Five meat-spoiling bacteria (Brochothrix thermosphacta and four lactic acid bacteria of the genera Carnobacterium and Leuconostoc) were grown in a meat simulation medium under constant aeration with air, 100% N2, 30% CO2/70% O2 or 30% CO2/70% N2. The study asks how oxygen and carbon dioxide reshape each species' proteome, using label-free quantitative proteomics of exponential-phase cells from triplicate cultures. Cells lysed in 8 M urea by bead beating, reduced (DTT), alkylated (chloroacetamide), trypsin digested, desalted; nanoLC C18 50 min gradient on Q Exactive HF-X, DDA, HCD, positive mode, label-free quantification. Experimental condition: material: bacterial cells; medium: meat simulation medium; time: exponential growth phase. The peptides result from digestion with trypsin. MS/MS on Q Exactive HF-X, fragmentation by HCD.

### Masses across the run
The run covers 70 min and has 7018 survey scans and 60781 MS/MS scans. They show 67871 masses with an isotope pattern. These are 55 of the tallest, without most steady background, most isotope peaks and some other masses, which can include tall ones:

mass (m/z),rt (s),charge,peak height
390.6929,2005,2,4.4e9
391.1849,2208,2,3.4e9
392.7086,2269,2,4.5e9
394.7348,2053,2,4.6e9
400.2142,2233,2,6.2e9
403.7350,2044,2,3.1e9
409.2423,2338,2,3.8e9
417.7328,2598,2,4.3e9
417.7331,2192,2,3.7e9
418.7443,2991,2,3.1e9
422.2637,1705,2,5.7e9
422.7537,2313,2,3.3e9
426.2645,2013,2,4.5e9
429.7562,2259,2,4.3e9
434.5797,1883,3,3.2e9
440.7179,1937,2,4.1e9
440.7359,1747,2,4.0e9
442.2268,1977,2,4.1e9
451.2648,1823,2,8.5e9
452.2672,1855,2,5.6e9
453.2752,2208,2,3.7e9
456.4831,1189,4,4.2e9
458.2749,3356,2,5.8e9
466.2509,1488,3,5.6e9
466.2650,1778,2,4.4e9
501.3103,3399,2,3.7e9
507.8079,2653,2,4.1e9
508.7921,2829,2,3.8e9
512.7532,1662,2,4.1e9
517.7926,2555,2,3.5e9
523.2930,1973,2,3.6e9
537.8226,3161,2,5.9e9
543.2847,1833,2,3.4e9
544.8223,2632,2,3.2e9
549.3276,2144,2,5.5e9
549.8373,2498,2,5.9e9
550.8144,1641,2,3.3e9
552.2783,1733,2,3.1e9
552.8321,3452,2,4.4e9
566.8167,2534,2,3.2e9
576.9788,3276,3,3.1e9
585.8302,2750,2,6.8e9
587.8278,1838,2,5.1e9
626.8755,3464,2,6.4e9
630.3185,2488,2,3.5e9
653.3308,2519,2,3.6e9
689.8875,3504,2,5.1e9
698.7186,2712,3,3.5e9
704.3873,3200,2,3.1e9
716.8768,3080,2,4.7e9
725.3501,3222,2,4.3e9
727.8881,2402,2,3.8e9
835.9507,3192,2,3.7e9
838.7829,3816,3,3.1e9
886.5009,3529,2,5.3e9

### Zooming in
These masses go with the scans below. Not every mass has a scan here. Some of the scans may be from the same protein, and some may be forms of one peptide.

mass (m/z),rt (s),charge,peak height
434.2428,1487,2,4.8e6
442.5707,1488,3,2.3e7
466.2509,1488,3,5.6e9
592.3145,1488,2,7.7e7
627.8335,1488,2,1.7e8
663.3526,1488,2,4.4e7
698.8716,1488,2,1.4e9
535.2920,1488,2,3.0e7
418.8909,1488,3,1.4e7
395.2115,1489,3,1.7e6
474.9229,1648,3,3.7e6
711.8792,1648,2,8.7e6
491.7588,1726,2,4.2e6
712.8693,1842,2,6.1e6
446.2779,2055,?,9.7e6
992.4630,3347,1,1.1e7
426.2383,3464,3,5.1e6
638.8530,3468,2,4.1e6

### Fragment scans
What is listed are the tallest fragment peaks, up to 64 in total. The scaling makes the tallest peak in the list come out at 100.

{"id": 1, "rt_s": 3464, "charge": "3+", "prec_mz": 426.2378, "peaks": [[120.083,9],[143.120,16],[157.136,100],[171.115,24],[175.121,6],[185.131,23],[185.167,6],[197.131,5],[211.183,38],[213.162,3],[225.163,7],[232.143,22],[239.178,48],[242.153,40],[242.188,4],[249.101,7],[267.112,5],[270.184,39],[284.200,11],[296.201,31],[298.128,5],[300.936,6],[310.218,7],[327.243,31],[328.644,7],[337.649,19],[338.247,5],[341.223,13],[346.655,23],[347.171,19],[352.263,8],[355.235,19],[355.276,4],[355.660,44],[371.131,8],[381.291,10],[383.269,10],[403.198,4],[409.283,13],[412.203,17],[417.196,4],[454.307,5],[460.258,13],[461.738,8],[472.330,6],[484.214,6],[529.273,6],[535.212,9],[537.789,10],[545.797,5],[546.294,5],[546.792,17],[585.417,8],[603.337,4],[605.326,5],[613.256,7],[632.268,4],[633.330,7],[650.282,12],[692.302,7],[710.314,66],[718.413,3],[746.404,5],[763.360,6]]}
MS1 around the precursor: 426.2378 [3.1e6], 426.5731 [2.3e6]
What each peak is: 175.12 y1; 232.14 y2; 347.17 y3; 460.26 y4; 613.26 y5; 710.31 y6; 355.66 y6++; 412.20 y7++; 461.74 y8++; 546.79 y10++; 603.34 y11++; 185.13 b2; 242.15 b3; 355.24 b4; 454.31 b5; 298.13 y5-H2O++; 692.30 y6-H2O; 346.66 y6-H2O++; 403.20 y7-H2O++; 537.79 y10-H2O++; 157.14 a2; 327.24 a4; 143.12 internal-IG-CO; 171.12 internal-IG; 185.17 internal-LV-CO; 213.16 internal-LV; 270.18 internal-GLV; 284.20 internal-IGL; 310.22 internal-VIP; 383.27 internal-IGLV
Suggested sequence: AIGLVIPELDGR with an aluminium ion in place of three protons (+23.958 Da) (unlocalised) - 0.90

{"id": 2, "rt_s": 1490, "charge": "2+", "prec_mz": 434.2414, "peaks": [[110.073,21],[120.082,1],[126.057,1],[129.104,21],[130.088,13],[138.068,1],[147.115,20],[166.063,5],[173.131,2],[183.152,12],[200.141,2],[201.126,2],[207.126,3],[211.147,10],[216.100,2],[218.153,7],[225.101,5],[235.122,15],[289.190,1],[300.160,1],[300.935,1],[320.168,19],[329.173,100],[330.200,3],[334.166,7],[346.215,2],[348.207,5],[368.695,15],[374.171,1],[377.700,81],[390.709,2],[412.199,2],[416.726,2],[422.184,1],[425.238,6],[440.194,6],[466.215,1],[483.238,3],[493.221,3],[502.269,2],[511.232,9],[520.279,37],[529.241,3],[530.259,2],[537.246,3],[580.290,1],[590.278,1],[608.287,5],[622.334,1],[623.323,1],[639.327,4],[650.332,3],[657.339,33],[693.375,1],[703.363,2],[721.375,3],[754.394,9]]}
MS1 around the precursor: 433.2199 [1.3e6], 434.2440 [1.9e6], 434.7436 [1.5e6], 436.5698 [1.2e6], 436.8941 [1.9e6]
What each peak is: 147.12 y1; 218.15 y2; 289.19 y3; 346.22 y4; 520.28 y6; 657.34 y7; 329.17 y7++; 754.39 y8; 377.70 y8++; 211.15 b2; 348.21 b3; 650.33 b7; 721.38 b8; 129.10 y1-H2O; 130.09 y1-NH3; 200.14 y2-H2O; 201.13 y2-NH3; 502.27 y6-H2O; 639.33 y7-H2O; 320.17 y7-H2O++; 368.70 y8-H2O++; 330.20 b3-H2O; 703.36 b8-H2O; 183.15 a2; 693.38 a8; 425.24 prec-H2O++; 207.13 internal-PH-CO; 216.10 internal-SGA; 225.10 internal-HS; 235.12 internal-PH; 537.25 internal-PHSSGA; 110.07 imm(H)
Suggested sequence: LPHSSGAAK - 0.99

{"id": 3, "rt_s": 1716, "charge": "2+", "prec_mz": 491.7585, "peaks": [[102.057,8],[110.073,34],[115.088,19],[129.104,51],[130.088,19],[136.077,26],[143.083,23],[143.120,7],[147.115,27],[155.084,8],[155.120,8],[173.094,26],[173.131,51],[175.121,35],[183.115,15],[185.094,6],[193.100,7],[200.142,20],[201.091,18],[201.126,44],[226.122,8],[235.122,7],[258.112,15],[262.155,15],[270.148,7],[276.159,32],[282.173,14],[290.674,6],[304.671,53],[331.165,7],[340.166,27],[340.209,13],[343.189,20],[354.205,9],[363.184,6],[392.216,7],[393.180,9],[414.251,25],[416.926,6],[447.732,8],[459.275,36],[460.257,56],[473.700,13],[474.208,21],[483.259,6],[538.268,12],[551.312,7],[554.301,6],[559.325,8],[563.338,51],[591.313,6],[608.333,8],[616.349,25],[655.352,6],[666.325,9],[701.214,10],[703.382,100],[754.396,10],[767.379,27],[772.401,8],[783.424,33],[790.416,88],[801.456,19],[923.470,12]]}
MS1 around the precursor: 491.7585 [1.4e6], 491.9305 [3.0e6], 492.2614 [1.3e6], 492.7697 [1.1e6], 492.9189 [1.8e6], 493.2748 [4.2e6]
What each peak is: 340.17 y3; 554.30 y5; 655.35 y6; 143.08 b2; 115.09 a2; 110.07 imm(H)
Suggested sequence: AAANTTLPHS - 0.45

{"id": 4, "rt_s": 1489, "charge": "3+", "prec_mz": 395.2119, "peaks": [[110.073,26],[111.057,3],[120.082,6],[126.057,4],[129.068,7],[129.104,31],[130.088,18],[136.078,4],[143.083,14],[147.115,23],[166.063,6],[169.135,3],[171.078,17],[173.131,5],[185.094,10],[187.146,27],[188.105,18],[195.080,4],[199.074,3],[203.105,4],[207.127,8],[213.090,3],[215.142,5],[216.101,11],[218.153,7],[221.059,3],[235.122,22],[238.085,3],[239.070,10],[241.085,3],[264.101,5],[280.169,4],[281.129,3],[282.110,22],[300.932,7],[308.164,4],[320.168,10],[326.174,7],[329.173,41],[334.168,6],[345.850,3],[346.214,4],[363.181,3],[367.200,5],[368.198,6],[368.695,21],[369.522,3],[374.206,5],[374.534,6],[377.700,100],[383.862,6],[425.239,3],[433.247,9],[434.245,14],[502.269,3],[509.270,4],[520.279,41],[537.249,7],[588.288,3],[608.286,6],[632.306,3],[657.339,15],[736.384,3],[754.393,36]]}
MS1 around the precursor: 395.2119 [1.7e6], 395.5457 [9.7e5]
Compared with scan 2, the neutral mass is about 316.15 Da heavier. The two peak together, so the shorter may have broken off the longer in the ion source. Recurring here: that scan's y1, y2, y4, y6, y7, y7++, y8 and y8++.
What each peak is: 147.12 y1; 218.15 y2; 346.21 y4; 433.25 y5; 520.28 y6; 657.34 y7; 329.17 y7++; 754.39 y8; 377.70 y8++; 434.25 y9++; 216.10 b2; 129.10 y1-H2O; 130.09 y1-NH3; 502.27 y6-H2O; 320.17 y7-H2O++; 736.38 y8-H2O; 368.70 y8-H2O++; 425.24 y9-H2O++; 199.07 b2-NH3; 188.11 a2; 129.07 internal-GA; 143.08 internal-AA; 185.09 internal-TT-H2O; 187.15 internal-TL-CO; 203.11 internal-TT; 207.13 internal-PH-CO; 215.14 internal-TL; 235.12 internal-PH; 537.25 internal-PHSSGA; 110.07 imm(H)
Suggested sequence: NTTLPHSSGAAK - 0.99

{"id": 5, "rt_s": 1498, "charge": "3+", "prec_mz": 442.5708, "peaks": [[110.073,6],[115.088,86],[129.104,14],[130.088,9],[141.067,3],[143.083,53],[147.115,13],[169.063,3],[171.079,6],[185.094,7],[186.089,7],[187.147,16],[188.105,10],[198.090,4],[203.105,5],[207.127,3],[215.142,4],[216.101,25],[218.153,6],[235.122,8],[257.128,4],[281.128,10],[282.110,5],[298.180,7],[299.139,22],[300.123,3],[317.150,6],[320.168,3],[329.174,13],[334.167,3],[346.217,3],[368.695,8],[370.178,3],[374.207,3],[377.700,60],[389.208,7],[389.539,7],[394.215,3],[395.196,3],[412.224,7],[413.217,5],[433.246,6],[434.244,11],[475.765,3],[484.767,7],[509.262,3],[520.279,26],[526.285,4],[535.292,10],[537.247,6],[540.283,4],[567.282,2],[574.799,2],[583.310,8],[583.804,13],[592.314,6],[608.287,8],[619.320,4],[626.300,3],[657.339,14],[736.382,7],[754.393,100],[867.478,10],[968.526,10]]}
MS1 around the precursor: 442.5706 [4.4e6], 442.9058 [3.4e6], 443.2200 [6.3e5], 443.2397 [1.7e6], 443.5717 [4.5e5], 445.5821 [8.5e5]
Compared with scan 4, this peptide measures about 142.08 Da heavier. The two peak together, so the shorter may have broken off the longer in the ion source. Recurring here: that scan's y4, y5, y6, y7, y7++, y8, y8++ and y9++.
What each peak is: 147.12 y1; 218.15 y2; 346.22 y4; 433.25 y5; 520.28 y6; 657.34 y7; 329.17 y7++; 754.39 y8; 377.70 y8++; 867.48 y9; 434.24 y9++; 968.53 y10; 484.77 y10++; 535.29 y11++; 592.31 y12++; 143.08 b2; 257.13 b3; 129.10 y1-H2O; 130.09 y1-NH3; 320.17 y7-H2O++; 736.38 y8-H2O; 368.70 y8-H2O++; 475.77 y10-H2O++; 526.29 y11-H2O++; 583.31 y12-H2O++; 583.80 y12-NH3++; 619.32 y13-NH3++; 115.09 a2; 185.09 internal-TT-H2O; 186.09 internal-AN; 187.15 internal-TL-CO; 188.11 internal-NT-CO; 198.09 internal-NT-H2O; 203.11 internal-TT; 207.13 internal-PH-CO; 215.14 internal-TL; 216.10 internal-NT; 235.12 internal-PH; 299.14 internal-NTT-H2O; 317.15 internal-NTT; 537.25 internal-PHSSGA; 110.07 imm(H)
Suggested sequence: AANTTLPHSSGAAK - 0.99

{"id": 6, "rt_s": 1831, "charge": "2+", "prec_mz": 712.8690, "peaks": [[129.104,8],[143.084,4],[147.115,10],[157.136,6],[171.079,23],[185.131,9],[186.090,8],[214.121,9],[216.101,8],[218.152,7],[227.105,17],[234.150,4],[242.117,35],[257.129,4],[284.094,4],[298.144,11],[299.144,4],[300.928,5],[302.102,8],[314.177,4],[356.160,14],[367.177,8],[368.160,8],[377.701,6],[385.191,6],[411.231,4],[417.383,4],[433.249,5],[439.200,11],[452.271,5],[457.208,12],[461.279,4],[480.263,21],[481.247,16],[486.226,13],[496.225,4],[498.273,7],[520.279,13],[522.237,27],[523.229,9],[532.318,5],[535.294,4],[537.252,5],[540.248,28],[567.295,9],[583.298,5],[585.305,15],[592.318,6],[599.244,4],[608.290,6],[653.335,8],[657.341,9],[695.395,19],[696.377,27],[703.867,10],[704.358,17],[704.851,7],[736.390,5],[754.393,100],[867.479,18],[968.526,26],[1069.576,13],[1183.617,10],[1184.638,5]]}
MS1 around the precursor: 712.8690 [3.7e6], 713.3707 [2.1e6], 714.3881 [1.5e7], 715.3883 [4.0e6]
Against scan 5, this peptide measures about 99.03 Da heavier. Recurring here: scan 5's y6, y7, y8, y8++, y9, y10, y11++ and y12++. Moved by the same mass: scan 5's b2 to 242.12 (b3 here), b3 to 356.16 (b4 here).
What each peak is: 147.12 y1; 218.15 y2; 433.25 y5; 520.28 y6; 657.34 y7; 754.39 y8; 377.70 y8++; 867.48 y9; 968.53 y10; 1069.58 y11; 535.29 y11++; 1183.62 y12; 592.32 y12++; 171.08 b2; 242.12 b3; 356.16 b4; 457.21 b5; 129.10 y1-H2O; 736.39 y8-H2O; 439.20 b5-H2O; 540.25 b6-H2O; 653.34 b7-H2O; 143.08 a2; 214.12 a3; 703.87 prec-H2O++; 704.36 prec-NH3++; 186.09 internal-AN; 216.10 internal-NT; 257.13 internal-AAN; 537.25 internal-PHSSGA
Suggested sequence: (+27.99)-AAANTTLPHSSGAAK - 0.85

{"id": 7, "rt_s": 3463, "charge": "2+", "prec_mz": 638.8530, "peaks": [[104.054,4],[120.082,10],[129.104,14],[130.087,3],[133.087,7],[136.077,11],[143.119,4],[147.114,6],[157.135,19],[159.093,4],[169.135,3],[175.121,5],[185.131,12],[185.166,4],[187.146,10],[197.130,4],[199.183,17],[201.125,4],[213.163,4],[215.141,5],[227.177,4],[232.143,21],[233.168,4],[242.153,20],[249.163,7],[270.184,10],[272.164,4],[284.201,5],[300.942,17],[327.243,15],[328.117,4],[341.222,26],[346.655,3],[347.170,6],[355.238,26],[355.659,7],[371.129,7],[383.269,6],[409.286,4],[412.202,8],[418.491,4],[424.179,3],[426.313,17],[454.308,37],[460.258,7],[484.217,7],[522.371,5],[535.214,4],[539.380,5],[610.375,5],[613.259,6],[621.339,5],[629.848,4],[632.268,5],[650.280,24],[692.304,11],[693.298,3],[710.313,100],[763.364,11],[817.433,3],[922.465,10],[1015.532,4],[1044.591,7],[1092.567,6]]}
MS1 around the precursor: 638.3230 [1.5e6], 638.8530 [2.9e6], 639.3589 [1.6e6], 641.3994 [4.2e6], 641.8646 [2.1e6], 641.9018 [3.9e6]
The same neutral mass as scan 1, in a different charge state and at about the same time. Recurring here: that scan's y1, y2, y3, y4, y5, y6, y6++ and y7++.
What each peak is: 175.12 y1; 232.14 y2; 347.17 y3; 460.26 y4; 613.26 y5; 710.31 y6; 355.66 y6++; 412.20 y7++; 922.47 y8; 1092.57 y10; 185.13 b2; 242.15 b3; 355.24 b4; 454.31 b5; 692.30 y6-H2O; 346.66 y6-H2O++; 157.14 a2; 327.24 a4; 426.31 a5; 629.85 prec-H2O++; 185.17 internal-LV-CO; 213.16 internal-LV; 270.18 internal-GLV; 284.20 internal-IGL; 383.27 internal-IGLV
Suggested sequence: AIGLVIPELDGR + an aluminium ion in place of three protons (+23.958 Da) (site open) - 0.90

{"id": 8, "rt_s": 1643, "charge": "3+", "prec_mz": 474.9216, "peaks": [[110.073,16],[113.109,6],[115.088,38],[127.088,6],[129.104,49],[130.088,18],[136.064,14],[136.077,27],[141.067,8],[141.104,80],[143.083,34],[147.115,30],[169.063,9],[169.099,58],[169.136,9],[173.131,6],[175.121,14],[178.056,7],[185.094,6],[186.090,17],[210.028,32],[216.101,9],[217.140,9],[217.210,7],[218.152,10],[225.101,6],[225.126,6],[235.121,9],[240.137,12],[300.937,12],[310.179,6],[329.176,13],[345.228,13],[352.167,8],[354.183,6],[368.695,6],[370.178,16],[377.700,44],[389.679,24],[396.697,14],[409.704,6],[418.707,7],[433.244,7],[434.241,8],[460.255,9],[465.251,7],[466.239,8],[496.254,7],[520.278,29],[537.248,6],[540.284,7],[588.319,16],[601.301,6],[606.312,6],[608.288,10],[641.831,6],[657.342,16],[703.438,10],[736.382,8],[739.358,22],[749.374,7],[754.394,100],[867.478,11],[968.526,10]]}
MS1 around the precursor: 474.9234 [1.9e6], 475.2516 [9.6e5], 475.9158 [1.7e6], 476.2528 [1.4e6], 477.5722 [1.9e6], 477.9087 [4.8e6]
Compared with scan 6, this peptide measures about 1.98 Da lighter. The peaks in common include that scan's y2, y5, y6, y7, y8, y8++, y9 and y10. Shifted by that mass: scan 6's b2 to 169.10, b3 to 240.14, b4 to 354.18.
What each peak is: 147.12 y1; 218.15 y2; 433.24 y5; 520.28 y6; 657.34 y7; 329.18 y7++; 754.39 y8; 377.70 y8++; 867.48 y9; 434.24 y9++; 968.53 y10; 169.10 b2; 240.14 b3; 354.18 b4; 129.10 y1-H2O; 130.09 y1-NH3; 736.38 y8-H2O; 368.70 y8-H2O++; 141.10 a2; 115.09 internal-AA-CO; 143.08 internal-AA; 186.09 internal-AN; 216.10 internal-NT; 225.10 internal-HS; 235.12 internal-PH; 537.25 internal-PHSSGA; 110.07 imm(H)
Suggested sequence: (+26.02)-AAANTTLPHSSGAAK - 0.85

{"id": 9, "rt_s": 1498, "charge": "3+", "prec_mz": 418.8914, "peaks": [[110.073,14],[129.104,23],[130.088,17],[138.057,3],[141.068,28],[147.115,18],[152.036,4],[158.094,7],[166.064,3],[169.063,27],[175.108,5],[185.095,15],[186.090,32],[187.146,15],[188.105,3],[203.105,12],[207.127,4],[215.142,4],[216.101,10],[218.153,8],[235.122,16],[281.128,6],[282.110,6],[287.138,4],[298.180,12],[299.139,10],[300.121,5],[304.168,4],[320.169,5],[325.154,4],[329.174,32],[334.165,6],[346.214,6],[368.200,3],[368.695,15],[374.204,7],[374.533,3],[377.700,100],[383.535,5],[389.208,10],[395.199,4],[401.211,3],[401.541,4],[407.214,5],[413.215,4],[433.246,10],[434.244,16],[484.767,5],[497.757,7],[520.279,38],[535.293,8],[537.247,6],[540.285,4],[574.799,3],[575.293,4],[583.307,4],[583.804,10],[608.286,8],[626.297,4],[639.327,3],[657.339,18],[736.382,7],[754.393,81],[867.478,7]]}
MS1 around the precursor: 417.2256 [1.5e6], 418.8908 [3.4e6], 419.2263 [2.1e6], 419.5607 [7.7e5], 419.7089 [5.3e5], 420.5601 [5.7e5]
Against scan 5, this peptide measures about 71.04 Da lighter. The two peak together, so the shorter may have broken off the longer in the ion source. The peaks in common include that scan's y7, y7++, y8, y8++, y9, y9++, y10++ and y11++. Moved by the same mass: that scan's b3 to 186.09 (b2 here).
What each peak is: 147.12 y1; 218.15 y2; 346.21 y4; 433.25 y5; 520.28 y6; 657.34 y7; 329.17 y7++; 754.39 y8; 377.70 y8++; 867.48 y9; 434.24 y9++; 484.77 y10++; 535.29 y11++; 186.09 b2; 287.14 b3; 368.20 b7++; 129.10 y1-H2O; 130.09 y1-NH3; 639.33 y7-H2O; 320.17 y7-H2O++; 736.38 y8-H2O; 368.70 y8-H2O++; 583.31 y12-H2O++; 583.80 y12-NH3++; 169.06 b2-NH3; 158.09 a2; 413.22 prec-NH3+++; 175.11 internal-TT-CO; 185.10 internal-TT-H2O; 187.15 internal-TL-CO; 188.11 internal-NT-CO; 203.11 internal-TT; 207.13 internal-PH-CO; 215.14 internal-TL; 216.10 internal-NT; 235.12 internal-PH; 537.25 internal-PHSSGA; 110.07 imm(H)
Suggested sequence: ANTTLPHSSGAAK - 0.99

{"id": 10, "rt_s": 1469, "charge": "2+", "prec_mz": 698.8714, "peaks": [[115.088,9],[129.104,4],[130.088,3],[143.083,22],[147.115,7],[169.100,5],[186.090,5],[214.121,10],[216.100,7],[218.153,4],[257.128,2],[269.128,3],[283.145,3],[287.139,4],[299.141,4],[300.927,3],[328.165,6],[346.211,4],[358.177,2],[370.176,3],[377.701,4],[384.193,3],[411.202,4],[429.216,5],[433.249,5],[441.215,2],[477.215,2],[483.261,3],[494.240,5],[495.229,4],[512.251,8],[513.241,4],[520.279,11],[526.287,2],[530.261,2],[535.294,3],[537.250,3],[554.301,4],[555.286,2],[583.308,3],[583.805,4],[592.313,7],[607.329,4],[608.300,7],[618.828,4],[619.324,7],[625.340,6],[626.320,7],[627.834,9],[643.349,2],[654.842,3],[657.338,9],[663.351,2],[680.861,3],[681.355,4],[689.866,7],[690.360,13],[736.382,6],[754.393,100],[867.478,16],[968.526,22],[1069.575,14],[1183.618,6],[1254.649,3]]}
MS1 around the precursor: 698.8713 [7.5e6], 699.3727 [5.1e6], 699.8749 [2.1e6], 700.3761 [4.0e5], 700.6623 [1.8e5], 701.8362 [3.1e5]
Compared with scan 8, this peptide measures about 26.01 Da lighter. The peaks in common include scan 8's y2, y5, y6, y7, y8, y8++, y9 and y10. Shifted by that mass: that scan's b2 to 143.08, b3 to 214.12, b4 to 328.17.
What each peak is: 147.12 y1; 218.15 y2; 346.21 y4; 433.25 y5; 520.28 y6; 657.34 y7; 754.39 y8; 377.70 y8++; 867.48 y9; 968.53 y10; 1069.58 y11; 535.29 y11++; 1183.62 y12; 592.31 y12++; 1254.65 y13; 627.83 y13++; 663.35 y14++; 143.08 b2; 214.12 b3; 328.17 b4; 429.22 b5; 530.26 b6; 643.35 b7; 129.10 y1-H2O; 130.09 y1-NH3; 736.38 y8-H2O; 526.29 y11-H2O++; 583.31 y12-H2O++; 583.81 y12-NH3++; 618.83 y13-H2O++; 619.32 y13-NH3++; 654.84 y14-NH3++; 411.20 b5-H2O; 512.25 b6-H2O; 513.24 b6-NH3; 625.34 b7-H2O; 626.32 b7-NH3; 115.09 a2; 689.87 prec-H2O++; 690.36 prec-NH3++; 186.09 internal-AN; 216.10 internal-NT; 257.13 internal-AAN; 269.13 internal-ANT-H2O; 287.14 internal-ANT; 358.18 internal-AANT; 537.25 internal-PHSSGA
Suggested sequence: AAANTTLPHSSGAAK - 0.99

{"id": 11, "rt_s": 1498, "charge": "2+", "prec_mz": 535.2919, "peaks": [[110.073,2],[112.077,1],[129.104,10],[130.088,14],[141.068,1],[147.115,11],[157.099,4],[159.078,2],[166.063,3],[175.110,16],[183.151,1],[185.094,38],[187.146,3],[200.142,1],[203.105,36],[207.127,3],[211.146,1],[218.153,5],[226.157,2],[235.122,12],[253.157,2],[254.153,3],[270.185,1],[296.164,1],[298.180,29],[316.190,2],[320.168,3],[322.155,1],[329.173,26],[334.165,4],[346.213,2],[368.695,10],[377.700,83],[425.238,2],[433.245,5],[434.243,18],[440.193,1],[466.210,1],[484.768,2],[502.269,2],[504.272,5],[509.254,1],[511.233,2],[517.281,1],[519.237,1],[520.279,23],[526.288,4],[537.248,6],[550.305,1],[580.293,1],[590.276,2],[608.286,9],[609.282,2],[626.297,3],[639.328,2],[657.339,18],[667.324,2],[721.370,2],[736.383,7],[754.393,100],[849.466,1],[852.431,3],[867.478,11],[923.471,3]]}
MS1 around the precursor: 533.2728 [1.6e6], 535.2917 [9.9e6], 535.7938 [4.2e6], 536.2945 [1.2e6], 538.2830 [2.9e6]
Compared with scan 4, the neutral mass is about 114.04 Da lighter. The two peak together, so the shorter may have broken off the longer in the ion source. Recurring here: that scan's y4, y5, y6, y7, y7++, y8, y8++ and y9++.
What each peak is: 147.12 y1; 218.15 y2; 346.21 y4; 433.25 y5; 520.28 y6; 657.34 y7; 329.17 y7++; 754.39 y8; 377.70 y8++; 867.48 y9; 434.24 y9++; 484.77 y10++; 203.11 b2; 316.19 b3; 550.31 b5; 852.43 b9; 923.47 b10; 129.10 y1-H2O; 130.09 y1-NH3; 200.14 y2-H2O; 502.27 y6-H2O; 639.33 y7-H2O; 320.17 y7-H2O++; 736.38 y8-H2O; 368.70 y8-H2O++; 849.47 y9-H2O; 425.24 y9-H2O++; 185.09 b2-H2O; 298.18 b3-H2O; 175.11 a2; 526.29 prec-H2O++; 183.15 internal-LP-CO; 207.13 internal-PH-CO; 211.15 internal-LP; 235.12 internal-PH; 322.16 internal-PHS; 466.21 internal-PHSSG; 537.25 internal-PHSSGA; 110.07 imm(H)
Suggested sequence: TTLPHSSGAAK - 0.99

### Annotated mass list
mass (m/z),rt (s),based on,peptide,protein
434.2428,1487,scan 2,LPHSSGAAK,gap
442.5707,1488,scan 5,AANTTLPHSSGAAK,gap
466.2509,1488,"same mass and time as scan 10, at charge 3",AAANTTLPHSSGAAK,gap
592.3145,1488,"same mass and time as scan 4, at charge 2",NTTLPHSSGAAK,gap
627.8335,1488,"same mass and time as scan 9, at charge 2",ANTTLPHSSGAAK,gap
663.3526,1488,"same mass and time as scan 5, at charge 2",AANTTLPHSSGAAK,gap
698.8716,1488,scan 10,AAANTTLPHSSGAAK,gap
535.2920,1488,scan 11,TTLPHSSGAAK,gap
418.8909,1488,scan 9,ANTTLPHSSGAAK,gap
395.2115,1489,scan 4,NTTLPHSSGAAK,gap
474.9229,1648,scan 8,(+26.02)-AAANTTLPHSSGAAK,gap
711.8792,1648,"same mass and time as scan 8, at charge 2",(+26.02)-AAANTTLPHSSGAAK,gap
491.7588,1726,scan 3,AAANTTLPHS (only a guess),"gap, if the peptide is right"
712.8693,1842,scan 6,(+27.99)-AAANTTLPHSSGAAK,gap
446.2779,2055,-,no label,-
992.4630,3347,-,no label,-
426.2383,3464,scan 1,"AIGLVIPELDGR and an aluminium ion in place of three protons (+23.958 Da), position not fixed by the fragments",gap
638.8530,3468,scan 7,"AIGLVIPELDGR, carrying an aluminium ion in place of three protons (+23.958 Da) at an undetermined site",gap

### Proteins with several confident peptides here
- Scans 1, 2, 4, 5, 6, 7, 8, 9, 10 and 11: 7 peptides of Glyceraldehyde-3-phosphate dehydrogenase (gap, A0AB35FY40). These scans cover residues 206-232 of its 338 residues. Scan 3 may belong here too.